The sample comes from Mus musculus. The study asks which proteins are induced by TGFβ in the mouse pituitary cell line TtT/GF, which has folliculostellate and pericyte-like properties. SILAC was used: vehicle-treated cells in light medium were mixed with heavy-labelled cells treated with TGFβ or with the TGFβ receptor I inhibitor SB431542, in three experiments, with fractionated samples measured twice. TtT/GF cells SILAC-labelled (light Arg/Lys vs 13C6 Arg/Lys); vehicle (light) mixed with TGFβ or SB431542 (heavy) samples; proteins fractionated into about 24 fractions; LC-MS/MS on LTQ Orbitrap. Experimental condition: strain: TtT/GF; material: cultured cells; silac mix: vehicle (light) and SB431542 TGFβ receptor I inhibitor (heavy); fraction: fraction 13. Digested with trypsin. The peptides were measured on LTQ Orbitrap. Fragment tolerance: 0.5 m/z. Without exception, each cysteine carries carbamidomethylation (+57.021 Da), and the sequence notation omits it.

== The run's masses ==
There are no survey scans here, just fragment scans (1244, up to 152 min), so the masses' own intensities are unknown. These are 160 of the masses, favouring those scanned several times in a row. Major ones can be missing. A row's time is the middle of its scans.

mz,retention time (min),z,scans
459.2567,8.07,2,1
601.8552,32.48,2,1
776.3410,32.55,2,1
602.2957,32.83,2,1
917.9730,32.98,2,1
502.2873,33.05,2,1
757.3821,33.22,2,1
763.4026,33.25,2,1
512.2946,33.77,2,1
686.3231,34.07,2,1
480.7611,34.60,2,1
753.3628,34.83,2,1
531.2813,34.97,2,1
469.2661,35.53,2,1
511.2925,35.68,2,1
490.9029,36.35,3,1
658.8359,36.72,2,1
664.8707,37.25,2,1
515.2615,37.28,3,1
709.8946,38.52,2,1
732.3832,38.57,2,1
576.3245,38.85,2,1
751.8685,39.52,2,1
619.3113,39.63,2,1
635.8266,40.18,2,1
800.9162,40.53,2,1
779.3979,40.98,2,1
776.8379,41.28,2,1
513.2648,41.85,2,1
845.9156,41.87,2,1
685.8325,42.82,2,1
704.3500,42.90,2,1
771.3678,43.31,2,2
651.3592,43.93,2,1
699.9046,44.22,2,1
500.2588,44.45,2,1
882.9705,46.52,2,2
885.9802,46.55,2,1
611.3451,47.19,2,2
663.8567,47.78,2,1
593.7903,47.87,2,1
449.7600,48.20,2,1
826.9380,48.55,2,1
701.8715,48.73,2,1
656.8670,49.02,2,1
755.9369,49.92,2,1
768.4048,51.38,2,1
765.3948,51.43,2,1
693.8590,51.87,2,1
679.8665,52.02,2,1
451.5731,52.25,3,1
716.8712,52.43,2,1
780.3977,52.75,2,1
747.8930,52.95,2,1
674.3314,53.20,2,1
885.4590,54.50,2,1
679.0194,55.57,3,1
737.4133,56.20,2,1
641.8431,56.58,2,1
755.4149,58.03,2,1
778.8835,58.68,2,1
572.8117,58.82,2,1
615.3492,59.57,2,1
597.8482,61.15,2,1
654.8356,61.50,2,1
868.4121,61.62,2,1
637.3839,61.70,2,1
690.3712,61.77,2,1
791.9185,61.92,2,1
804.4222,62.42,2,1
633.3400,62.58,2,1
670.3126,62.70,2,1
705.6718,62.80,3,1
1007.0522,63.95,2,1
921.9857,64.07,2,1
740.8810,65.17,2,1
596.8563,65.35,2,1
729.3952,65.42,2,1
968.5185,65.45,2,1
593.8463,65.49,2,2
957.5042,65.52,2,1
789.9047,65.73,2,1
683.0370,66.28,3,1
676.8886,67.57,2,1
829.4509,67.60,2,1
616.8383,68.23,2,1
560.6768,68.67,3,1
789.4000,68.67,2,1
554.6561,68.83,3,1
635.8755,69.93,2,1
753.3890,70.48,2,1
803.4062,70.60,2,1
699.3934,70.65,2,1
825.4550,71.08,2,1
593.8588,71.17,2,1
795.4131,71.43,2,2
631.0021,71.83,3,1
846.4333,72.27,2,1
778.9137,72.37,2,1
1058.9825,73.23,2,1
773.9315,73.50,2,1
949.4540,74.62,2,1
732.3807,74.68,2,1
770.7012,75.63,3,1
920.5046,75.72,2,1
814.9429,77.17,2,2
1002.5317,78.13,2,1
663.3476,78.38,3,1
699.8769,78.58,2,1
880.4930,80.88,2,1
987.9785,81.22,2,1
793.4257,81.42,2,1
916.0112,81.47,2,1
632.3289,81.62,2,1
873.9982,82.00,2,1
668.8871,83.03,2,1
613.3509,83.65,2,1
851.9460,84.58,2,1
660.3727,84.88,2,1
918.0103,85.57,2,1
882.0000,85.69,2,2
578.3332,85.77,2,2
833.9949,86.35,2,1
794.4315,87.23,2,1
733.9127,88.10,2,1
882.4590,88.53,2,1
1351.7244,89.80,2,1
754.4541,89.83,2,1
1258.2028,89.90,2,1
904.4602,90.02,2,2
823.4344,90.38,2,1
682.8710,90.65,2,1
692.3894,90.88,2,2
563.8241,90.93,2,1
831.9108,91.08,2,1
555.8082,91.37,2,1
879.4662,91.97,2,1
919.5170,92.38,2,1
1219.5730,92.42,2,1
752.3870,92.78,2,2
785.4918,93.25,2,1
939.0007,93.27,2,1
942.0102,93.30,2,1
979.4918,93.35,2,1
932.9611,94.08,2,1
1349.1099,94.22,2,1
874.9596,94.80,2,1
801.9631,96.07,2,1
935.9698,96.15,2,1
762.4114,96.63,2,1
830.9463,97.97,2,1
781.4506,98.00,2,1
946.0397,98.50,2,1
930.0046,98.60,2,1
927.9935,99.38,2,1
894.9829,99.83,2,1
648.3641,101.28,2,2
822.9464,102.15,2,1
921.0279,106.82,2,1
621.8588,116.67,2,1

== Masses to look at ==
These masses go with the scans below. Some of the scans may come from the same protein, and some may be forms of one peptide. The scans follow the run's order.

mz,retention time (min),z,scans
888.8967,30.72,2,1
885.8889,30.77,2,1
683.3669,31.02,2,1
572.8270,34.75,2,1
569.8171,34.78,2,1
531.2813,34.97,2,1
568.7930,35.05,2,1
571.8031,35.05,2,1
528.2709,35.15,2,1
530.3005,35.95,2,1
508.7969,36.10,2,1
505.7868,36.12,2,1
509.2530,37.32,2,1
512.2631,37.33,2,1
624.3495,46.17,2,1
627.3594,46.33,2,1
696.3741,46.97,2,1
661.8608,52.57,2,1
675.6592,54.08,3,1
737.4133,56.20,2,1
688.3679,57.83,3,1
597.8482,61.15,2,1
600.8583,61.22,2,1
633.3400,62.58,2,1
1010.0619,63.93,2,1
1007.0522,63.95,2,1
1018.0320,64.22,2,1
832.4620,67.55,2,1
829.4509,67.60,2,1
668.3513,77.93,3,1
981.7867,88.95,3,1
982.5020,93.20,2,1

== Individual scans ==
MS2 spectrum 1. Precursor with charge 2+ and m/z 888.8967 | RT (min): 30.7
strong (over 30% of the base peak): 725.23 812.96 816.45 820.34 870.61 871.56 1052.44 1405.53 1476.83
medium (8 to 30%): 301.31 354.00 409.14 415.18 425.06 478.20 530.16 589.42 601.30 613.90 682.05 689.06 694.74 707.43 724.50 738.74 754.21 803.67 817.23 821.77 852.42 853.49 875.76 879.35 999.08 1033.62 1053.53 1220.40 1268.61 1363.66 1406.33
Assignment: HYAHTDCPGHADYVK[Label:13C(6)] (confidence 99%)
Source protein: Elongation factor Tu, mitochondrial (Tufm, Q8BFR5)
Fragment assignments:
301.31: b2
354.00: b3-H2O
415.18: y3
530.16: y4
601.30: y5
707.43: b6-H2O
725.23: b6
738.74: y13 2+
812.96: b14 2+
820.34: y14 2+
1052.44: y9
1053.53: y9 13C
1268.61: y11
1405.53: y12
1406.33: y12 13C
1476.83: y13

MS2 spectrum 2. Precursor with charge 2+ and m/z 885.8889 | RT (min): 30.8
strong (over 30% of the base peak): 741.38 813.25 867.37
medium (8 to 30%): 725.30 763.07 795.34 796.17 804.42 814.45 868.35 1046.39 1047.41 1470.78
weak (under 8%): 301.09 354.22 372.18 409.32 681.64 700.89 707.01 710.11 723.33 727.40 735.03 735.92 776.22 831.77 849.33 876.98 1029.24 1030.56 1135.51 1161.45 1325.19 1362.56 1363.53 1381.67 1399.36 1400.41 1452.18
Relative to scan 1, the neutral mass is about 6.02 Da lighter. Recurring here: scan 1's b2, b6 and b14 2+. Moved by the same mass: scan 1's y3 to 409.32, y9 to 1046.39, y13 to 1470.78.
Assignment: HYAHTDCPGHADYVK (confidence 99%)
Source protein: Elongation factor Tu, mitochondrial (Tufm, Q8BFR5)
Fragment assignments:
301.09: b2
354.22: b3-H2O
372.18: b3
409.32: y3
725.30: b6
813.25: b14 2+
867.37: b7-H2O
876.98: prec-H2O 2+
1046.39: y9
1161.45: y10
1362.56: b12
1381.67: y12-H2O
1470.78: y13

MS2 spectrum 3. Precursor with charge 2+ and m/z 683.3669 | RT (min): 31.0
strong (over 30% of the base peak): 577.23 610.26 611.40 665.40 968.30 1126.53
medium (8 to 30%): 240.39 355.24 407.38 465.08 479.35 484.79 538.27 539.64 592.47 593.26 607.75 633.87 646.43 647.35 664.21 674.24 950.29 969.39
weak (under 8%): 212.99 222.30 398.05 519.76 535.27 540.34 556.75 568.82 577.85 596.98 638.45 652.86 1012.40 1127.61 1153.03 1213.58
Assignment: VLGQPHHELDSK[Label:13C(6)] (confidence 99%)
Source protein: RNA-binding protein Musashi homolog 2 (Msi2, Q920Q6)
Fragment assignments:
212.99: b2
222.30: y2-H2O
240.39: y2
355.24: y3
398.05: b4
484.79: y8 2+
577.23: y10 2+
633.87: y11 2+
674.24: prec-H2O 2+
968.30: y8
969.39: y8 13C
1126.53: b10
1127.61: b10 13C
1213.58: b11

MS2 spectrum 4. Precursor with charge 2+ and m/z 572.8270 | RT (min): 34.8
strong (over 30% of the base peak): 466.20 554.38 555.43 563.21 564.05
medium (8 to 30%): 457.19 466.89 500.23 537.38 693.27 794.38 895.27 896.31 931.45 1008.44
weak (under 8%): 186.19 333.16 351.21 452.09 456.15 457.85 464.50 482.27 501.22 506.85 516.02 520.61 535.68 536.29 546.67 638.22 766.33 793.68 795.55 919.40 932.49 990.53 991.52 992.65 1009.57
Assignment: NVHTGELAAVK[Label:13C(6)] (confidence 99%)
Source protein: Mitogen-activated protein kinase kinase kinase kinase 5 (Map4k5, Q8BPM2)
Fragment assignments:
186.19: a2
333.16: b3-H2O
351.21: b3
452.09: b4
457.19: y9-H2O 2+
466.20: y9 2+
516.02: y10 2+
564.05: prec-H2O 2+
638.22: b6
693.27: y7
794.38: y8
795.55: y8 13C
931.45: y9
932.49: y9 13C

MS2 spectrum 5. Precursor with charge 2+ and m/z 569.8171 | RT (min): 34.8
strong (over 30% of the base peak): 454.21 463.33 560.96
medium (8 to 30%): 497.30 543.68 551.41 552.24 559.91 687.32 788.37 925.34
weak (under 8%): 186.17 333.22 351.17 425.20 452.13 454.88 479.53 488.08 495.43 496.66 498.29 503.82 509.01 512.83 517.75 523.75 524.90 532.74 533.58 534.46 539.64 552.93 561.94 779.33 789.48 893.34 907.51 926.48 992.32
Against scan 4, the neutral mass is about 6.02 Da lighter. The peaks in common include scan 4's b3 and b4. Shifted by that mass, divided by the ion's charge: scan 4's y7 to 687.32, y8 to 788.37, y9 to 925.34, y9 2+ to 463.33, y10 2+ to 512.83.
Assignment: NVHTGELAAVK (confidence 99%)
Source protein: Mitogen-activated protein kinase kinase kinase kinase 5 (Map4k5, Q8BPM2)
Fragment assignments:
186.17: a2
333.22: b3-H2O
351.17: b3
452.13: b4
454.21: y9-H2O 2+
463.33: y9 2+
512.83: y10 2+
560.96: prec-H2O 2+
687.32: y7
788.37: y8
789.48: y8 13C
893.34: b9
907.51: y9-H2O
925.34: y9
926.48: y9 13C
992.32: b10

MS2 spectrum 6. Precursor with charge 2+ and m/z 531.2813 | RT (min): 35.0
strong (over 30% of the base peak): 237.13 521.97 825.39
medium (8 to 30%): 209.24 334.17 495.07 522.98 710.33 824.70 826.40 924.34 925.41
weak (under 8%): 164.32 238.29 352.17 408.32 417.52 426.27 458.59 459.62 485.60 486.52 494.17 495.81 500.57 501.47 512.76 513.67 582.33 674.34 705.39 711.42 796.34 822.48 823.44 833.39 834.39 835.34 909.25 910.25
Assignment: HVDGNLCIK[Label:13C(6)] (confidence 99%)
Source protein: Signal recognition particle 9 kDa protein (Srp9, P49962)
Fragment assignments:
209.24: a2
237.13: b2
334.17: b3-H2O
352.17: b3
408.32: y3-H2O
426.27: y3
495.07: a5
521.97: prec-H2O 2+
710.33: y6
711.42: y6 13C
796.34: b7
825.39: y7
826.40: y7 13C
909.25: b8
910.25: b8 13C
924.34: y8
925.41: y8 13C

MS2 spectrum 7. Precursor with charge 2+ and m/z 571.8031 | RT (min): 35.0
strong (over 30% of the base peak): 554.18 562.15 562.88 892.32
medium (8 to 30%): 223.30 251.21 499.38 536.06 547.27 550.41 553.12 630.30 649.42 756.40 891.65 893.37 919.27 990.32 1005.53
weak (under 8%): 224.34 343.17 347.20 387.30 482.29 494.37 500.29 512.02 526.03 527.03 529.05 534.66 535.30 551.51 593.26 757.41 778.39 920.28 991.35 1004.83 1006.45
Assignment: HINEVYYAK[Label:13C(6)] (confidence 99%)
Source protein: Dual specificity tyrosine-phosphorylation-regulated kinase 1A (Dyrk1a, Q61214) (or a close relative)
Fragment assignments:
223.30: a2
251.21: b2
347.20: b3-H2O
387.30: y3
550.41: y4
551.51: y4 13C
562.88: prec-H2O 2+
593.26: b5
649.42: y5
756.40: b6
757.41: b6 13C
778.39: y6
892.32: y7
893.37: y7 13C
919.27: b7
920.28: b7 13C
990.32: b8
991.35: b8 13C
1005.53: y8
1006.45: y8 13C

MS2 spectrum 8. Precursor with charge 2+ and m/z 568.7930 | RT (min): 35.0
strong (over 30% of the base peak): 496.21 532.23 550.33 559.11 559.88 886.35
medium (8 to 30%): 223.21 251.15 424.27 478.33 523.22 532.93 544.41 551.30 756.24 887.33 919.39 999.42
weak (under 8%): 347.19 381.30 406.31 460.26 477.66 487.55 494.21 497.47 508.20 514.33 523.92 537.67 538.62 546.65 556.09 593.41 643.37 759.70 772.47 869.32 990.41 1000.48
Relative to scan 7, this peptide measures about 6.02 Da lighter. Recurring here: that scan's b2, b6, b7 and b8. Moved by the same mass: scan 7's y3 to 381.30, y4 to 544.41, y5 to 643.37, y6 to 772.47, y7 to 886.35.
Assignment: HINEVYYAK (confidence 99%)
Source protein: Dual specificity tyrosine-phosphorylation-regulated kinase 1A (Dyrk1a, Q61214) (or a close relative)
Fragment assignments:
223.21: a2
251.15: b2
347.19: b3-H2O
381.30: y3
494.21: b4
496.21: b8 2+
544.41: y4
643.37: y5
756.24: b6
772.47: y6
869.32: y7-NH3
886.35: y7
887.33: y7 13C
919.39: b7
990.41: b8
999.42: y8
1000.48: y8 13C

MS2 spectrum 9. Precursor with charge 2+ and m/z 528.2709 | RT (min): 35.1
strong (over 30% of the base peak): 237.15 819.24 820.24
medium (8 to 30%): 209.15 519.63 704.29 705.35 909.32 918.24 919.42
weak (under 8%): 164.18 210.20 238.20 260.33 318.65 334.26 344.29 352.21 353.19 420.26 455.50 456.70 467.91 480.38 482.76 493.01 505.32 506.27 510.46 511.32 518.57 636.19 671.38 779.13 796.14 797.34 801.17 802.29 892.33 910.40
Relative to scan 6, this peptide measures about 6.02 Da lighter. The peaks in common include that scan's b2, b3, b7 and b8. Shifted by that mass: that scan's y3 to 420.26, y6 to 704.29, y7 to 819.24, y8 to 918.24.
Assignment: HVDGNLCIK (confidence 99%)
Source protein: Signal recognition particle 9 kDa protein (Srp9, P49962)
Fragment assignments:
209.15: a2
237.15: b2
334.26: b3-H2O
352.21: b3
353.19: b3 13C
420.26: y3
636.19: b6
704.29: y6
796.14: b7
797.34: b7 13C
819.24: y7
820.24: y7 13C
909.32: b8
910.40: b8 13C
918.24: y8
919.42: y8 13C

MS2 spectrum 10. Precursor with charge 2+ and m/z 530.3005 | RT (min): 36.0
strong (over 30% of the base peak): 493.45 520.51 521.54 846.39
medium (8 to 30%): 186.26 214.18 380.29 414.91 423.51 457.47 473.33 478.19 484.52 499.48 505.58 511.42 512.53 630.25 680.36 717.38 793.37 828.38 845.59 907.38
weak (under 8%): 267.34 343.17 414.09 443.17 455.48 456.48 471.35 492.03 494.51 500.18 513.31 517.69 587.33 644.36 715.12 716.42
Assignment: NVESHLLNK[Label:13C(6)] (confidence 99%)
Source protein: Anaphase-promoting complex subunit 1 (Anapc1, P53995)
Fragment assignments:
186.26: a2
214.18: b2
267.34: y2
343.17: b3
380.29: y3
414.91: y7-H2O 2+
473.33: y8 2+
493.45: y4
494.51: y4 13C
521.54: prec-H2O 2+
630.25: y5
680.36: b6
717.38: y6
793.37: b7
828.38: y7-H2O
846.39: y7
907.38: b8

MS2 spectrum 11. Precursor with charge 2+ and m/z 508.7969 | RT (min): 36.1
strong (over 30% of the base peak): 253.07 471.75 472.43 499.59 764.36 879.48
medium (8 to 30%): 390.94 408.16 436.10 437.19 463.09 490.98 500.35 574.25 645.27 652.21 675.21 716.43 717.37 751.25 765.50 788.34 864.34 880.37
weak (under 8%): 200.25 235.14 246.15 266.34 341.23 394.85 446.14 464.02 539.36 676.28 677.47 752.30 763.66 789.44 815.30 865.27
Assignment: HDSAQLVLK[Label:13C(6)] (confidence 99%)
Source protein: Disintegrin and metalloproteinase domain-containing protein 9 (Adam9, Q61072)
Fragment assignments:
235.14: b2-H2O
253.07: b2
499.59: prec-H2O 2+
652.21: b6
677.47: y6
751.25: b7
752.30: b7 13C
764.36: y7
765.50: y7 13C
864.34: b8
865.27: b8 13C
879.48: y8
880.37: y8 13C

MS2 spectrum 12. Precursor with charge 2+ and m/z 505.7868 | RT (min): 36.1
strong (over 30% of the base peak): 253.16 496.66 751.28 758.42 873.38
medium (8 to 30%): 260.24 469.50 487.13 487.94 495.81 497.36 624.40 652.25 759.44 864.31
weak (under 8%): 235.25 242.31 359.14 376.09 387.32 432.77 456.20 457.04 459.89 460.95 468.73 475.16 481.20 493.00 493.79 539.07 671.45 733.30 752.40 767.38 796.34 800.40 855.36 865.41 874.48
Relative to scan 11, the neutral mass is about 6.02 Da lighter. The peaks in common include that scan's b2, b6, b7 and b8. Shifted by that mass: scan 11's y6 to 671.45, y7 to 758.42, y8 to 873.38.
Assignment: HDSAQLVLK (confidence 99%)
Source protein: Disintegrin and metalloproteinase domain-containing protein 9 (Adam9, Q61072)
Fragment assignments:
253.16: b2
260.24: y2
359.14: y3
496.66: prec-H2O 2+
539.07: b5
652.25: b6
671.45: y6
733.30: b7-H2O
751.28: b7
752.40: b7 13C
758.42: y7
759.44: y7 13C
855.36: y8-H2O
864.31: b8
865.41: b8 13C
873.38: y8
874.48: y8 13C

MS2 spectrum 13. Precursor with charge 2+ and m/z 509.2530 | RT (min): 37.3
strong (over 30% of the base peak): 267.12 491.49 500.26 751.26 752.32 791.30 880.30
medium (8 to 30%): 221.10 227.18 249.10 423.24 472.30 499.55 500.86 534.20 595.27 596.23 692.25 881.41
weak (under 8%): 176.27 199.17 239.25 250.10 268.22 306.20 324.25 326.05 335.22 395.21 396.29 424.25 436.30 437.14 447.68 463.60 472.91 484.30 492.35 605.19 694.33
Assignment: HEGVFICR (confidence 99%)
Source protein: rRNA 2'-O-methyltransferase fibrillarin (Fbl, P35550)
Fragment assignments:
239.25: a2
249.10: b2-H2O
267.12: b2
306.20: b3-H2O
324.25: b3
335.22: y2
395.21: a4
423.24: b4
424.25: b4 13C
500.26: prec-H2O 2+
595.27: y4
596.23: y4 13C
694.33: y5
751.26: y6
752.32: y6 13C
880.30: y7
881.41: y7 13C

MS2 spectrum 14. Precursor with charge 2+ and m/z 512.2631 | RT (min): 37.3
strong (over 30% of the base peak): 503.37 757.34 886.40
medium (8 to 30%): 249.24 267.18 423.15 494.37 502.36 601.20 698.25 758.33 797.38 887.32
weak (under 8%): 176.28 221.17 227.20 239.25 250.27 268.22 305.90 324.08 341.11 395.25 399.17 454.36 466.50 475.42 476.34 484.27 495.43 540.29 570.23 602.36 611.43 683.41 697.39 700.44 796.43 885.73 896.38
Against scan 13, the neutral mass is about 6.02 Da heavier. The peaks in common include scan 13's b2 and b4. Shifted by that mass: that scan's y2 to 341.11, y4 to 601.20, y5 to 700.44, y6 to 757.34, y7 to 886.40.
Assignment: HEGVFICR[Label:13C(6)] (confidence 99%)
Source protein: rRNA 2'-O-methyltransferase fibrillarin (Fbl, P35550)
Fragment assignments:
239.25: a2
249.24: b2-H2O
267.18: b2
341.11: y2
395.25: a4
423.15: b4
454.36: y3
503.37: prec-H2O 2+
570.23: b5
601.20: y4
602.36: y4 13C
700.44: y5
757.34: y6
758.33: y6 13C
886.40: y7
887.32: y7 13C

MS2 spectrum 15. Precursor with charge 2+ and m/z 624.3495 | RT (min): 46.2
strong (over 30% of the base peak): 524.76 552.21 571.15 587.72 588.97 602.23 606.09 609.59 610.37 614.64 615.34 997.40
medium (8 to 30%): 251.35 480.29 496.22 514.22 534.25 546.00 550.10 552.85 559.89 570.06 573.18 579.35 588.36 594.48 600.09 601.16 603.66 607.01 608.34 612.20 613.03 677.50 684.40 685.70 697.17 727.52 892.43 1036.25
Assignment: HIEALLGGPQGR (confidence 90%)
Source protein: Cysteine--tRNA ligase, cytoplasmic (Cars1, Q9ER72)
Fragment assignments:
496.22: y5-H2O
514.22: y5
571.15: y6
615.34: prec-H2O 2+
677.50: b6
684.40: y7
997.40: y10

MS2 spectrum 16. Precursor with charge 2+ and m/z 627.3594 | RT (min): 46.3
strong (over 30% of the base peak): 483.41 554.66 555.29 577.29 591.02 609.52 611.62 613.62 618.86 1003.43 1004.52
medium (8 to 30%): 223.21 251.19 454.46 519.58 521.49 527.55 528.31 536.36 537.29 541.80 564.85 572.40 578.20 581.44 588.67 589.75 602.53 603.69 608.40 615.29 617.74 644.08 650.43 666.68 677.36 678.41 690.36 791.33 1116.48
Compared with scan 15, the neutral mass is about 6.02 Da heavier. The peaks in common include that scan's b6. Shifted by that mass: that scan's y6 to 577.29, y7 to 690.36, y10 to 1003.43.
Assignment: HIEALLGGPQGR[Label:13C(6)] (confidence 99%)
Source protein: Cysteine--tRNA ligase, cytoplasmic (Cars1, Q9ER72)
Fragment assignments:
223.21: a2
251.19: b2
536.36: a5
537.29: b11 2+
577.29: y6
578.20: y6 13C
677.36: b6
690.36: y7
791.33: b8
1003.43: y10
1116.48: y11

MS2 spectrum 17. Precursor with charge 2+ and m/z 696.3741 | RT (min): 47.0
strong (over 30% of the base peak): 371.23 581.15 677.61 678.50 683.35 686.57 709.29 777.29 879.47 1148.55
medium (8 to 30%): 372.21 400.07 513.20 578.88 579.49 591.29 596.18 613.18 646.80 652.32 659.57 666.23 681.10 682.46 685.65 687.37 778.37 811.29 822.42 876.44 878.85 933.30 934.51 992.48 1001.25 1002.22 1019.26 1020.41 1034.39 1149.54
Assignment: DGQVIGIGAGQQSR[Label:13C(6)] (confidence 90%)
Source protein: Bifunctional purine biosynthesis protein ATIC (Atic, Q9CWJ9)
Fragment assignments:
400.07: b4
513.20: b5
581.15: y5
652.32: y6
666.23: b7-NH3
683.35: b7
709.29: y7
811.29: b9
822.42: y8
879.47: y9
992.48: y10

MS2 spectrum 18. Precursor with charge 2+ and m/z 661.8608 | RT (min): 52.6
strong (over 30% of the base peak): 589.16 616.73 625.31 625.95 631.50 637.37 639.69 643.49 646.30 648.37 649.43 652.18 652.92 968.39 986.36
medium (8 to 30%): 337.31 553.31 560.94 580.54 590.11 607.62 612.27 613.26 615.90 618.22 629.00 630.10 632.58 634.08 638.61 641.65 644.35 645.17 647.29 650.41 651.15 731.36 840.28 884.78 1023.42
Assignment: unknown

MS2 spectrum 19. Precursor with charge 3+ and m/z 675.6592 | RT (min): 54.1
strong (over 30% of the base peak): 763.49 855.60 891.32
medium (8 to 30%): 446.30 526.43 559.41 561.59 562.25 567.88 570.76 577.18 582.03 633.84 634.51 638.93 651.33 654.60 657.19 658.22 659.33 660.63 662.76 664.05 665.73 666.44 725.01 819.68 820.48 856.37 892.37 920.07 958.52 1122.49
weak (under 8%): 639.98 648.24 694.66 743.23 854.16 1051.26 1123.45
Assignment: WEALHAHECPCGPSLVR[Label:13C(6)] (confidence 99%)
Source protein: Holocytochrome c-type synthase (Hccs, P53702)
Fragment assignments:
446.30: y8 2+
526.43: y9 2+
567.88: b9 2+
570.76: y15 3+
577.18: y5
634.51: y6
659.33: y11 2+
694.66: y12 2+
725.01: b12 2+
763.49: y13 2+
819.68: y14 2+
855.60: y15 2+
891.32: y8
892.37: y8 13C
920.07: y16 2+
1051.26: y9

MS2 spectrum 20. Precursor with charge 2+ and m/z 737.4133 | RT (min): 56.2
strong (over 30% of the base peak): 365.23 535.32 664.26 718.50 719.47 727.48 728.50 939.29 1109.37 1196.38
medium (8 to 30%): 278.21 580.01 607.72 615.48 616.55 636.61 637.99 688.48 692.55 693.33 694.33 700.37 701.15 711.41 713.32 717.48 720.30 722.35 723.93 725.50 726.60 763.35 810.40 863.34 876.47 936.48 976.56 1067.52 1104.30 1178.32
Assignment: AAVQQLQAEGLSPR[Label:13C(6)] (confidence 99%)
Source protein: Carbonyl reductase [NADPH] 3 (Cbr3, Q8K354)
Fragment assignments:
278.21: y2
365.23: y3
535.32: y5
664.26: y6
722.35: b7-NH3
728.50: prec-H2O 2+
810.40: b8
863.34: y8
939.29: b9
976.56: y9
1104.30: y10
1109.37: b11
1196.38: b12

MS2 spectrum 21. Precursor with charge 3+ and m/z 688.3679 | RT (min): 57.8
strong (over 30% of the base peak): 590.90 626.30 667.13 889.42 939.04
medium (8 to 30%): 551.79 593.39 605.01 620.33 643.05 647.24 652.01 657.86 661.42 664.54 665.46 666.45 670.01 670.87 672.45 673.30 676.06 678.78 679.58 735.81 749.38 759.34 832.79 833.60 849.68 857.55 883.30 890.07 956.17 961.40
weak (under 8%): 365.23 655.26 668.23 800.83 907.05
Assignment: SVVLM[Oxidation]SHLGR[Label:13C(6)]PDGVPMPDK[Label:13C(6)] (confidence 99%)
Source protein: Phosphoglycerate kinase 1 (Pgk1, P09411)
Fragment assignments:
365.23: y3
551.79: b10 2+
590.90: y11 2+
593.39: y5
626.30: y17 3+
647.24: y12 2+
657.86: b12 2+
735.81: b14 2+
749.38: y7
759.34: y14 2+
832.79: y15 2+
883.30: b8
889.42: y16 2+
939.04: y17 2+
956.17: b18 2+
961.40: y9

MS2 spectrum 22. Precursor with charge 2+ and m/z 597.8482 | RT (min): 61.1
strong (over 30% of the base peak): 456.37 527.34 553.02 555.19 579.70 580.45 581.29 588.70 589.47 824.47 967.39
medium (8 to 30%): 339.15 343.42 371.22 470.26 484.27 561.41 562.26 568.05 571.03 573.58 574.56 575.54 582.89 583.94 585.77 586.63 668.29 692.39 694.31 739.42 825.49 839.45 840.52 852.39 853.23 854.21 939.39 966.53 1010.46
Assignment: ALADPTVALPAR (confidence 99%)
Source protein: Equilibrative nucleoside transporter 1 (Slc29a1, Q9JIM1)
Fragment assignments:
343.42: y3
371.22: b4
456.37: y4
470.26: y9 2+
527.34: y5
562.26: y11 2+
588.70: prec-H2O 2+
668.29: b7
739.42: b8
824.47: y8
825.49: y8 13C
852.39: b9
853.23: b9 13C
939.39: y9
1010.46: y10

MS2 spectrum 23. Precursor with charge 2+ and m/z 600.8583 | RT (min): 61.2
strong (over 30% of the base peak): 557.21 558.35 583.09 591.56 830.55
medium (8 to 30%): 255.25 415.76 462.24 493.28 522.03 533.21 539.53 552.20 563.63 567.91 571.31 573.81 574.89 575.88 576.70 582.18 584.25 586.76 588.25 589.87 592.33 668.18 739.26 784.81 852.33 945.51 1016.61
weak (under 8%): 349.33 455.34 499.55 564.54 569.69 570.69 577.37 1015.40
Against scan 22, the neutral mass is about 6.02 Da heavier. Shared peaks include scan 22's b7, b8 and b9. Shifted by that mass: that scan's y3 to 349.33, y4 to 462.24, y5 to 533.21, y8 to 830.55, y9 to 945.51.
Assignment: ALADPTVALPAR[Label:13C(6)] (confidence 99%)
Source protein: Equilibrative nucleoside transporter 1 (Slc29a1, Q9JIM1)
Fragment assignments:
349.33: y3
415.76: y8 2+
462.24: y4
499.55: y10-H2O 2+
533.21: y5
591.56: prec-H2O 2+
668.18: b7
739.26: b8
830.55: y8
852.33: b9
945.51: y9
1016.61: y10

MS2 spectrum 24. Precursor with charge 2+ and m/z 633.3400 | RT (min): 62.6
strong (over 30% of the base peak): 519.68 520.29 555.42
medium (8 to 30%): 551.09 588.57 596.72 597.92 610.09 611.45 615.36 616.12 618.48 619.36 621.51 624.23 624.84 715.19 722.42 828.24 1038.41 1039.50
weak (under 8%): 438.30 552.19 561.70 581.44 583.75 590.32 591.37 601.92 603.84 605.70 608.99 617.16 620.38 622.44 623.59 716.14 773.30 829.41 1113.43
Assignment: VGAPLICCEIK[Label:13C(6)] (confidence 99%)
Source protein: Long-chain-fatty-acid--CoA ligase 4 (Acsl4, Q9QUJ7)
Fragment assignments:
438.30: b5
519.68: y8 2+
551.09: b6
555.42: y9 2+ or y4
583.75: y10 2+
624.23: prec-H2O 2+
715.19: y5
716.14: y5 13C
828.24: y6
829.41: y6 13C
1038.41: y8
1039.50: y8 13C
1113.43: b10

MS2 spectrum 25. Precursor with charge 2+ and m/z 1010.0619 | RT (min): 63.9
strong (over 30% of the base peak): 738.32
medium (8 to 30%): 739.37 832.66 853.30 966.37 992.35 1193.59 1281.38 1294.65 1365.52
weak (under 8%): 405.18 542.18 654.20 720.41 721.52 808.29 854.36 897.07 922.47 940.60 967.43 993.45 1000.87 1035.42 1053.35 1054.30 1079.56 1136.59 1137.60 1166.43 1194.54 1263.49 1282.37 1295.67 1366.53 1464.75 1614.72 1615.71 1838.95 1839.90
Assignment: LLEAQVATGGIIDPVHSHR[Label:13C(6)] (confidence 99%)
Source protein: Plectin (Plec, Q9QXS1)
Fragment assignments:
405.18: y3
542.18: y4
654.20: b6
720.41: y6-H2O
721.52: y6-H2O 13C
738.32: y6
739.37: y6 13C
808.29: b8-H2O
832.66: y16 2+
853.30: y7
854.36: y7 13C
897.07: y17 2+
922.47: b10-H2O
940.60: b10
966.37: y8
967.43: y8 13C
1000.87: prec-H2O 2+
1035.42: b11-H2O
1053.35: b11
1054.30: b11 13C
1079.56: y9
1136.59: y10
1137.60: y10 13C
1166.43: b12
1193.59: y11
1194.54: y11 13C
1263.49: b13-H2O
1281.38: b13
1282.37: b13 13C
1294.65: y12
1295.67: y12 13C
1365.52: y13
1366.53: y13 13C
1464.75: y14
1614.72: b16
1615.71: b16 13C
1838.95: b18
1839.90: b18 13C

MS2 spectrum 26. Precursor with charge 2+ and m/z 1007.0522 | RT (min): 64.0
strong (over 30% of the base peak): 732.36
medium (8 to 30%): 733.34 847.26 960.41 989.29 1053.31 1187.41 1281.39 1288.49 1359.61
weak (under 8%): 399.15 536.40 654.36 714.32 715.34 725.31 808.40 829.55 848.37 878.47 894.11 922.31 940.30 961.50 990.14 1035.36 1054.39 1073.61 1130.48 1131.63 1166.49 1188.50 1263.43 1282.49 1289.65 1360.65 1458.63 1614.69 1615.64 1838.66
Relative to scan 25, the neutral mass is about 6.02 Da lighter. Recurring here: that scan's b6, b10, b11, b12, b13, b16 and b18. Moved by the same mass: scan 25's y6 to 732.36, y7 to 847.26, y8 to 960.41, y9 to 1073.61, y10 to 1130.48.
Assignment: LLEAQVATGGIIDPVHSHR (confidence 99%)
Source protein: Plectin (Plec, Q9QXS1)
Fragment assignments:
654.36: b6
714.32: y6-H2O
725.31: b7
732.36: y6
733.34: y6 13C
808.40: b8-H2O
829.55: y16 2+
847.26: y7
848.37: y7 13C
894.11: y17 2+
922.31: b10-H2O
940.30: b10
960.41: y8
961.50: y8 13C
1035.36: b11-H2O
1053.31: b11
1054.39: b11 13C
1073.61: y9
1130.48: y10
1131.63: y10 13C
1166.49: b12
1187.41: y11
1188.50: y11 13C
1263.43: b13-H2O
1281.39: b13
1282.49: b13 13C
1288.49: y12
1289.65: y12 13C
1359.61: y13
1458.63: y14
1614.69: b16
1615.64: b16 13C
1838.66: b18

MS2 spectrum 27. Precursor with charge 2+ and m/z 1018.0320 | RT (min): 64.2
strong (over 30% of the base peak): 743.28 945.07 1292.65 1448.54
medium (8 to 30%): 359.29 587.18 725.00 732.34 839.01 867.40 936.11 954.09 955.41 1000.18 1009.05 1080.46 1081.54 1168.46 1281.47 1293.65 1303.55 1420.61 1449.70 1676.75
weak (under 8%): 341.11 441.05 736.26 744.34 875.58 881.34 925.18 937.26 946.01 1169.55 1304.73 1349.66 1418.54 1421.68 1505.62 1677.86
Assignment: SVVLMSHLGRPDGVPMPDK (confidence 99%)
Source protein: Phosphoglycerate kinase 1 (Pgk1, P09411)
Fragment assignments:
341.11: y3-H2O
359.29: y3
587.18: y5
725.00: b14 2+
736.26: b7-H2O
743.28: y7
744.34: y7 13C
839.01: b16 2+
867.40: b8
875.58: y16 2+
925.18: y17 2+
945.07: b18 2+
955.41: y9
1009.05: prec-H2O 2+
1080.46: b10
1081.54: b10 13C
1168.46: y11
1169.55: y11 13C
1281.47: y12
1292.65: b12
1293.65: b12 13C
1349.66: b13
1418.54: y13
1420.61: a14
1448.54: b14
1449.70: b14 13C
1505.62: y14
1676.75: b16
1677.86: b16 13C

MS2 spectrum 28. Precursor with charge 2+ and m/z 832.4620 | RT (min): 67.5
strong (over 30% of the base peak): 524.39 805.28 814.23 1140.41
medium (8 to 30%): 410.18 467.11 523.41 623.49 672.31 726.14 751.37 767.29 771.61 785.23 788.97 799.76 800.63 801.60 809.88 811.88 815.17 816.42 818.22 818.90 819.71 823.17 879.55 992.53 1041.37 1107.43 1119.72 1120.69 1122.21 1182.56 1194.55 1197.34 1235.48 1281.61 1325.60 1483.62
Assignment: VIGLSSDLQQVGGASAR[Label:13C(6)] (confidence 99%)
Source protein: Eukaryotic translation initiation factor 3 subunit F (Eif3f, Q9DCH4)
Fragment assignments:
410.18: y4
467.11: y5
524.39: y6
623.49: y7
672.31: b7
751.37: y8
767.29: b8-H2O
785.23: b8
879.55: y9
992.53: y10
1041.37: b10
1107.43: y11
1140.41: b11
1194.55: y12
1281.61: y13
1325.60: b14
1483.62: b16

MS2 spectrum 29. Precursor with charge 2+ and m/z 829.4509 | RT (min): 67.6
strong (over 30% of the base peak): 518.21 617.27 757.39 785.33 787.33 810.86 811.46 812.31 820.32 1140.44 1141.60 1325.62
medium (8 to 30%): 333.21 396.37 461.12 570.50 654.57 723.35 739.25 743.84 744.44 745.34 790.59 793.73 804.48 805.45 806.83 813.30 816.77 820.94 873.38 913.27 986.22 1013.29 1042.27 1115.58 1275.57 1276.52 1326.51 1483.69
Compared with scan 28, the neutral mass is about 6.02 Da lighter. Shared peaks include that scan's b8, b11, b14 and b16. Moved by the same mass: that scan's y5 to 461.12, y6 to 518.21, y7 to 617.27, y8 to 745.34, y9 to 873.38.
Assignment: VIGLSSDLQQVGGASAR (confidence 99%)
Source protein: Eukaryotic translation initiation factor 3 subunit F (Eif3f, Q9DCH4)
Fragment assignments:
333.21: y3
461.12: y5
518.21: y6
617.27: y7
723.35: y15 2+
745.34: y8
785.33: b8
820.32: prec-H2O 2+
873.38: y9
1140.44: b11
1275.57: y13
1276.52: y13 13C
1325.62: b14
1326.51: b14 13C
1483.69: b16

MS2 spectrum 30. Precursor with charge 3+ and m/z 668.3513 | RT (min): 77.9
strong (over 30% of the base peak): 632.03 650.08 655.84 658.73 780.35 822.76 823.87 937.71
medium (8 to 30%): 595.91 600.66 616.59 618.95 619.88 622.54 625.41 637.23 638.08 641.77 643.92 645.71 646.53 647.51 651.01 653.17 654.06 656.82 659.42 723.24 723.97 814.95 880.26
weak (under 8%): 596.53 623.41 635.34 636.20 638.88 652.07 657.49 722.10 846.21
Assignment: GADLSLVDSLGHNALHYSK[Label:13C(6)] (confidence 85%)
Source protein: Ankycorbin (Rai14, Q9EP71)
Fragment assignments:
616.59: y11 2+
635.34: y5-H2O
653.17: y5
780.35: y14 2+
823.87: y15 2+
880.26: y16 2+
937.71: y17 2+

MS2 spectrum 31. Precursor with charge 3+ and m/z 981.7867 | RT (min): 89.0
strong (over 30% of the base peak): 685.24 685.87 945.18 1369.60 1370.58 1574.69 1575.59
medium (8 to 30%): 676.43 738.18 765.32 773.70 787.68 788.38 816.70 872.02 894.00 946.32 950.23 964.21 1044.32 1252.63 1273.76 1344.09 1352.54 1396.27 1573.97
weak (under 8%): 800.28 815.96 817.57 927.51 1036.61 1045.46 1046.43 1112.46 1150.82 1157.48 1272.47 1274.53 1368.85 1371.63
Assignment: APK[Label:13C(6)]PEDIDEEDDDVPDLVENFDEASK[Label:13C(6)] (confidence 90%)
Source protein: Transcription factor BTF3 homolog 4 (Btf3l4, Q9CQH7)
Fragment assignments:
685.24: y12 2+ or y6-NH3
738.18: b13 2+
787.68: b14 2+
894.00: b16 2+
927.51: y8-H2O
945.18: y8
946.32: y8 13C
950.23: b17 2+
1036.61: y18 2+
1044.32: y9
1045.46: y9 13C
1150.82: y20 2+
1157.48: y10
1252.63: b22 2+
1352.54: b24 2+ or y12-NH3
1369.60: y12
1370.58: y12 13C
1396.27: b25 2+
1574.69: b14
1575.59: b14 13C

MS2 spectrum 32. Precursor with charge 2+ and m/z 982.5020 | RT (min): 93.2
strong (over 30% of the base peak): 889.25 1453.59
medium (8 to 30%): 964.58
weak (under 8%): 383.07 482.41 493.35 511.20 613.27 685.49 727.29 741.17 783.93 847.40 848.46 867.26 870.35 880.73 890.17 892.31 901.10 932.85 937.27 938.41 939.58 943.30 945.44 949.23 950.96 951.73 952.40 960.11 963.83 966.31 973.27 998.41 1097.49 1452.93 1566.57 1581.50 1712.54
Assignment: VSPNLPCVVQEGAMVMAR[Label:13C(6)] (confidence 99%)
Source protein: Pyrroline-5-carboxylate reductase 3 (Pycr3, Q9DCC4)
Fragment assignments:
383.07: y3
511.20: b5
613.27: y5
727.29: y13 2+
741.17: y7
783.93: y14 2+
867.26: b8
870.35: y8
889.25: y16 2+
932.85: y17 2+
949.23: b9-NH3
966.31: b9
998.41: y9
1097.49: y10
1453.59: y13
1566.57: y14
1581.50: b15
1712.54: b16

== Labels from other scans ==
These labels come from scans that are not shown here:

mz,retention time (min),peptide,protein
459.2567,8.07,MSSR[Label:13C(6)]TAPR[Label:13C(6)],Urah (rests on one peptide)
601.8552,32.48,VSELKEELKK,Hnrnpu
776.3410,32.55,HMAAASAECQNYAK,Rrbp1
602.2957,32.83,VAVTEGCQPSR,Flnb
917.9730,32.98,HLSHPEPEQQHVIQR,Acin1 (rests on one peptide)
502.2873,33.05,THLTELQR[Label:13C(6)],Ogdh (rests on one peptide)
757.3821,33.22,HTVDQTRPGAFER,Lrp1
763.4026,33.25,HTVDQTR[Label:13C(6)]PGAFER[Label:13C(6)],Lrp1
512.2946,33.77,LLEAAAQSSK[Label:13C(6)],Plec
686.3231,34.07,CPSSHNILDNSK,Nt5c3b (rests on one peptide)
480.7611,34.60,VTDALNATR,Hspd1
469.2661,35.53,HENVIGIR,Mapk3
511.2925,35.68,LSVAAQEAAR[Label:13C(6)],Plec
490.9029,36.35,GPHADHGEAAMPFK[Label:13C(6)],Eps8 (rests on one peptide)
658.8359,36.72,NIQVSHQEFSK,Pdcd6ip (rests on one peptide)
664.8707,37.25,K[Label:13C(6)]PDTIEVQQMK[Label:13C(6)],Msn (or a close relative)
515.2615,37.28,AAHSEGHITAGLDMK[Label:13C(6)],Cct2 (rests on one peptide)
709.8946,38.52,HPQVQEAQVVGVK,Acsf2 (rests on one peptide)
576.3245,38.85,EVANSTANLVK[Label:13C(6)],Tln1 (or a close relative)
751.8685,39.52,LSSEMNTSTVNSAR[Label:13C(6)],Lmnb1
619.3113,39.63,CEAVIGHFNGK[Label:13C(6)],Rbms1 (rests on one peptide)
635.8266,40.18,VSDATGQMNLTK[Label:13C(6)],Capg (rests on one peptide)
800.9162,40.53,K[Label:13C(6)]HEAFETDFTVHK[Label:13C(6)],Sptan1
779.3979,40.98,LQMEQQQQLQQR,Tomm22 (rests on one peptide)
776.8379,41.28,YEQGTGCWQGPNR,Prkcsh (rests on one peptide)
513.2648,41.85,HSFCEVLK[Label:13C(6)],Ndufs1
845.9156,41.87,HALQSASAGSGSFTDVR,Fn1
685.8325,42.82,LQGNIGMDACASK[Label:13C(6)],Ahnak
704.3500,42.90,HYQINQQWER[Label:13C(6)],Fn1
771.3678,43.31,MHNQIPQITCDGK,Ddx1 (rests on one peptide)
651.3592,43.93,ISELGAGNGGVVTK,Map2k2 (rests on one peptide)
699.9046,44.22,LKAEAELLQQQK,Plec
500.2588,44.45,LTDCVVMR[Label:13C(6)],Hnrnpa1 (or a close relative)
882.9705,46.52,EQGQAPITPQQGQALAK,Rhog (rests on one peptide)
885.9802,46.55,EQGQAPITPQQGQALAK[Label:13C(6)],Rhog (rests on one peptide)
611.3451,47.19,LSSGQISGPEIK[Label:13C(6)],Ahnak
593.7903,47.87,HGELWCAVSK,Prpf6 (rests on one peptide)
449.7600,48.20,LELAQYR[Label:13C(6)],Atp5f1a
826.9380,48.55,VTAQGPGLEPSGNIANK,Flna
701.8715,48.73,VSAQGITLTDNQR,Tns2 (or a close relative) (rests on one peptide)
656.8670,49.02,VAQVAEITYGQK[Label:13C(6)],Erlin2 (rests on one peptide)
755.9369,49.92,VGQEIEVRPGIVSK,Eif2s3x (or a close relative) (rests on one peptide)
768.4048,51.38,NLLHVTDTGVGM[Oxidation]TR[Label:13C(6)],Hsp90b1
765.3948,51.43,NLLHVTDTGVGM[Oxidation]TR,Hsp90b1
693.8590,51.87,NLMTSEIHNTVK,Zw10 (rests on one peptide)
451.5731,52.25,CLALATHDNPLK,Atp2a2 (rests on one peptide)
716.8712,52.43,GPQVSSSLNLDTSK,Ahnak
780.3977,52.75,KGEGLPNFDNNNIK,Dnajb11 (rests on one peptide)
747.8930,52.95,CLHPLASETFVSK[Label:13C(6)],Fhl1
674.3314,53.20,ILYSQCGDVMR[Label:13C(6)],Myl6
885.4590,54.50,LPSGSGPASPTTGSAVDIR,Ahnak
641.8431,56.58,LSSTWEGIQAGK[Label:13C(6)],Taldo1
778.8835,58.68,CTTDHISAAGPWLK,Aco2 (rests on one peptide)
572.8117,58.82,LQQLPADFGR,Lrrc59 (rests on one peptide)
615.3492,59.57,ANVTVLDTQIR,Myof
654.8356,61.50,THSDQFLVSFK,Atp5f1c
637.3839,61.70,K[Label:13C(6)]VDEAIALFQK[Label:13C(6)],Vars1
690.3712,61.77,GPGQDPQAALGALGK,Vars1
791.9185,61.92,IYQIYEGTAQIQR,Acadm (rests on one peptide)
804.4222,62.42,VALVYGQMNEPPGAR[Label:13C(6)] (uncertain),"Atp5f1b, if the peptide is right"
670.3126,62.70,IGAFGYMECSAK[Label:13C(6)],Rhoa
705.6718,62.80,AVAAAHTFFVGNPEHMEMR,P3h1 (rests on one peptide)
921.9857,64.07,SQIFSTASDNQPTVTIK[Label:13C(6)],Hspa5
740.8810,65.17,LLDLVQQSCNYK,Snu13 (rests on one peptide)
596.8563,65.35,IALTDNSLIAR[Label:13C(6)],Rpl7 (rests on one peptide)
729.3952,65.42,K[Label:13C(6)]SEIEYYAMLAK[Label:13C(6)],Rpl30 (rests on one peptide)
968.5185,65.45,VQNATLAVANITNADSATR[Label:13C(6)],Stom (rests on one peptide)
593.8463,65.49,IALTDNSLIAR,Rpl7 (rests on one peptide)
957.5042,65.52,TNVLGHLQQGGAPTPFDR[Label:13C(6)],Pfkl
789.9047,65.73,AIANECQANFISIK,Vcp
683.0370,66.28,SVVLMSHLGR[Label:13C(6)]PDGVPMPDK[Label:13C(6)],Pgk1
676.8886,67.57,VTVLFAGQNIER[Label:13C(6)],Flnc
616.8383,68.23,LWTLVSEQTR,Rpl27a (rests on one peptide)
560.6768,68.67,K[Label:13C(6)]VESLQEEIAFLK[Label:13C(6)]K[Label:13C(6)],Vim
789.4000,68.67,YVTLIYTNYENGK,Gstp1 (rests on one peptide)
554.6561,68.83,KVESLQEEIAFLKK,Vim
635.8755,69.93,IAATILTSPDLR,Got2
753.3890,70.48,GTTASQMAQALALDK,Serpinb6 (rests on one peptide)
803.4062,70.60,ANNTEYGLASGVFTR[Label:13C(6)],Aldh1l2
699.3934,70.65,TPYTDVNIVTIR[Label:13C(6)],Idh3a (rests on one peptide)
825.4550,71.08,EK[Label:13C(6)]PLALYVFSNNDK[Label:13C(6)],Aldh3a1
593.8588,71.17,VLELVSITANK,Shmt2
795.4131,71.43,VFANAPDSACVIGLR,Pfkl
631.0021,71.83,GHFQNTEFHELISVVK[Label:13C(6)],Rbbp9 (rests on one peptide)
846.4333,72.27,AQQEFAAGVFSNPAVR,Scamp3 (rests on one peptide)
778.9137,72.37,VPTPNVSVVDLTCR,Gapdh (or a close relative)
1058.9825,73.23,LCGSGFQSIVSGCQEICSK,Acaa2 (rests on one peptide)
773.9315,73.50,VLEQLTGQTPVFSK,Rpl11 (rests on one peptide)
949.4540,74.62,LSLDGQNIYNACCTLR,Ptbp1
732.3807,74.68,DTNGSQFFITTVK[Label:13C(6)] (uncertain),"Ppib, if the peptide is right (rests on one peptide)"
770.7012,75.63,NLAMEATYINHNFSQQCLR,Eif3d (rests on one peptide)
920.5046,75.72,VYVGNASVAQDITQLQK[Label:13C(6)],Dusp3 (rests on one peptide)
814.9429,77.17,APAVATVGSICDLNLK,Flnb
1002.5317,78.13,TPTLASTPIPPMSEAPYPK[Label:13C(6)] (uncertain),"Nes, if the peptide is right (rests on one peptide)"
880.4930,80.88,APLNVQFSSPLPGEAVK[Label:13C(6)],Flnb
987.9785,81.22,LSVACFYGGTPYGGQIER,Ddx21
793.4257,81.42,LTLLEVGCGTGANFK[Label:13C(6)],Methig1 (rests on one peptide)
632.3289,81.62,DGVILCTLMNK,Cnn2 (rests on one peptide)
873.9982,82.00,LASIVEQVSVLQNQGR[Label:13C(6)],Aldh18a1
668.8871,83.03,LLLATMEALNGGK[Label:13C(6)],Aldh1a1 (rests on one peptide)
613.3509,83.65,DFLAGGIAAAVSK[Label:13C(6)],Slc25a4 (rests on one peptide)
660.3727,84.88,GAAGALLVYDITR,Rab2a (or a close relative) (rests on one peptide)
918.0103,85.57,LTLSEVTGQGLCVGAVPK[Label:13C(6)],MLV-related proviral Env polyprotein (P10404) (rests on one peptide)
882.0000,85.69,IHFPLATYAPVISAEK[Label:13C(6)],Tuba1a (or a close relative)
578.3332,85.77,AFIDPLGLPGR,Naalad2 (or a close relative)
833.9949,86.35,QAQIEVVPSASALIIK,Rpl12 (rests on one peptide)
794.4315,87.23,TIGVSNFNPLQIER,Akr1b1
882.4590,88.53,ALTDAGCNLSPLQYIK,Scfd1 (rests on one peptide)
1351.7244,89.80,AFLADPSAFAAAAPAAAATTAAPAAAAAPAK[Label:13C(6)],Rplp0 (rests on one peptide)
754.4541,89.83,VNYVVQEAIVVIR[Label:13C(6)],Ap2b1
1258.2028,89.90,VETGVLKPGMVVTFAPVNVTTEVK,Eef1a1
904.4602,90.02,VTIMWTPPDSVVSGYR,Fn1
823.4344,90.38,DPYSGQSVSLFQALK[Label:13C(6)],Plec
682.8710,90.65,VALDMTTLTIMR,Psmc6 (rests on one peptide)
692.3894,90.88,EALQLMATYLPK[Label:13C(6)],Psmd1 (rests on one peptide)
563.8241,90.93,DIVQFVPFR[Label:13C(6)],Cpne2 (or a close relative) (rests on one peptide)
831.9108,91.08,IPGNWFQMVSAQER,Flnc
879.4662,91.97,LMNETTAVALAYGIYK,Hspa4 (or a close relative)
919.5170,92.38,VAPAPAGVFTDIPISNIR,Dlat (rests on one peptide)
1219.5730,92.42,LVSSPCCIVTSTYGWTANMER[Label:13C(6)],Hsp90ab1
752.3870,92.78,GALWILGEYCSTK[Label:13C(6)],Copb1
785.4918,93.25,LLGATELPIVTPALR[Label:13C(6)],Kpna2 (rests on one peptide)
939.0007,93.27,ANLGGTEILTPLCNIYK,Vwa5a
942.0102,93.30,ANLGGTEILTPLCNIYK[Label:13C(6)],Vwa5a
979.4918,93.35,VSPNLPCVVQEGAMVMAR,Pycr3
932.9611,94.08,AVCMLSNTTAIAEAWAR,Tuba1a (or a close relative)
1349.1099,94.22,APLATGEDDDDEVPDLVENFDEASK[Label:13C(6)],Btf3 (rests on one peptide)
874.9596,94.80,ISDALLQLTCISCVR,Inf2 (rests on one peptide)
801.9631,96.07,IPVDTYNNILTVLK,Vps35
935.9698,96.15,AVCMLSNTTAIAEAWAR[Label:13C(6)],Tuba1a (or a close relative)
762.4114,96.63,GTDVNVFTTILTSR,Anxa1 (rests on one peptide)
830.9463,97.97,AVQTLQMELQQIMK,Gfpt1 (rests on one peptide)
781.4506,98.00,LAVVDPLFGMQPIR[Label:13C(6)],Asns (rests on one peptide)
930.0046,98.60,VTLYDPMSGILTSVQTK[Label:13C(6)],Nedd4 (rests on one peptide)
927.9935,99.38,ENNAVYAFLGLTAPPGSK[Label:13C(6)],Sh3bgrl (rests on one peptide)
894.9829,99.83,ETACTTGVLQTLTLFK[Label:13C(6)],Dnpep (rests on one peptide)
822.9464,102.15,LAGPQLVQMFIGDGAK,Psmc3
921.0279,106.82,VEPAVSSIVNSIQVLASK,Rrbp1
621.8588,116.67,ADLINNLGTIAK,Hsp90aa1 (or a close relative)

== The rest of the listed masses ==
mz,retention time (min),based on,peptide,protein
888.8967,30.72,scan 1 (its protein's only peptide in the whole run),HYAHTDCPGHADYVK[Label:13C(6)],Tufm (rests on one peptide)
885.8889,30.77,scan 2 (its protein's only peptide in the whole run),HYAHTDCPGHADYVK,Tufm (rests on one peptide)
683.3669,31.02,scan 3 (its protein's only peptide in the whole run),VLGQPHHELDSK[Label:13C(6)],Msi2 (rests on one peptide)
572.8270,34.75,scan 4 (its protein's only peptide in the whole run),NVHTGELAAVK[Label:13C(6)],Map4k5 (rests on one peptide)
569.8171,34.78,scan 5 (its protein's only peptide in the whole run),NVHTGELAAVK,Map4k5 (rests on one peptide)
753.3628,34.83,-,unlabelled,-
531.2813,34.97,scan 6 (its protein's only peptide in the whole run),HVDGNLCIK[Label:13C(6)],Srp9 (rests on one peptide)
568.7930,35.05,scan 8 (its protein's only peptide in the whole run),HINEVYYAK,Dyrk1a (or a close relative) (rests on one peptide)
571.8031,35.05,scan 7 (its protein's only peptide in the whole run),HINEVYYAK[Label:13C(6)],Dyrk1a (or a close relative) (rests on one peptide)
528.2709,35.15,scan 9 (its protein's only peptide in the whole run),HVDGNLCIK,Srp9 (rests on one peptide)
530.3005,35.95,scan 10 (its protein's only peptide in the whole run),NVESHLLNK[Label:13C(6)],Anapc1 (rests on one peptide)
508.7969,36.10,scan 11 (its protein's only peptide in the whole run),HDSAQLVLK[Label:13C(6)],Adam9 (rests on one peptide)
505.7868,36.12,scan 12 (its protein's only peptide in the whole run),HDSAQLVLK,Adam9 (rests on one peptide)
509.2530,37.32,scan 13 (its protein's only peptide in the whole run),HEGVFICR,Fbl (rests on one peptide)
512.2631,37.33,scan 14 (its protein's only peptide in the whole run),HEGVFICR[Label:13C(6)],Fbl (rests on one peptide)
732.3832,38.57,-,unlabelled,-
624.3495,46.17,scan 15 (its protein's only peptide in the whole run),HIEALLGGPQGR,Cars1 (rests on one peptide)
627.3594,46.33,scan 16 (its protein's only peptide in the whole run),HIEALLGGPQGR[Label:13C(6)],Cars1 (rests on one peptide)
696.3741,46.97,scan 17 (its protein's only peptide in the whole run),DGQVIGIGAGQQSR[Label:13C(6)],Atic (rests on one peptide)
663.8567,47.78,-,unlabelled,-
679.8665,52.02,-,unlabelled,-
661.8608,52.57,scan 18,unlabelled,-
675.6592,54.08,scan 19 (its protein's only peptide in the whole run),WEALHAHECPCGPSLVR[Label:13C(6)],Hccs (rests on one peptide)
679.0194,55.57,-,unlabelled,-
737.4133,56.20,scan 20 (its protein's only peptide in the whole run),AAVQQLQAEGLSPR[Label:13C(6)],Cbr3 (rests on one peptide)
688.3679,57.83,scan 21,SVVLM[Oxidation]SHLGR[Label:13C(6)]PDGVPMPDK[Label:13C(6)],Pgk1
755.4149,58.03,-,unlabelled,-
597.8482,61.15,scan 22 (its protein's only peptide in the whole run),ALADPTVALPAR,Slc29a1 (rests on one peptide)
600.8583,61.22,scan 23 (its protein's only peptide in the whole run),ALADPTVALPAR[Label:13C(6)],Slc29a1 (rests on one peptide)
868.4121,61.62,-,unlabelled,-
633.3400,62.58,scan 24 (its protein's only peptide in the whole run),VGAPLICCEIK[Label:13C(6)],Acsl4 (rests on one peptide)
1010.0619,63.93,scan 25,LLEAQVATGGIIDPVHSHR[Label:13C(6)],Plec
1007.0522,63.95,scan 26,LLEAQVATGGIIDPVHSHR,Plec
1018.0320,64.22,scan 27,SVVLMSHLGRPDGVPMPDK,Pgk1
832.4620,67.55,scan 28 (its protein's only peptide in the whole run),VIGLSSDLQQVGGASAR[Label:13C(6)],Eif3f (rests on one peptide)
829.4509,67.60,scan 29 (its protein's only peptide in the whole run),VIGLSSDLQQVGGASAR,Eif3f (rests on one peptide)
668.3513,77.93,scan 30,GADLSLVDSLGHNALHYSK[Label:13C(6)],Rai14
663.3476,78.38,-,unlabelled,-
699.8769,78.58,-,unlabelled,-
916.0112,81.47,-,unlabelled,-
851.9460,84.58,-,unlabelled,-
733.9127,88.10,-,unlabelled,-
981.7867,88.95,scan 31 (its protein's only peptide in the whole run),APK[Label:13C(6)]PEDIDEEDDDVPDLVENFDEASK[Label:13C(6)],Btf3l4 (rests on one peptide)
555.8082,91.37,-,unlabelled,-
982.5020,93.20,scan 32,VSPNLPCVVQEGAMVMAR[Label:13C(6)],Pycr3
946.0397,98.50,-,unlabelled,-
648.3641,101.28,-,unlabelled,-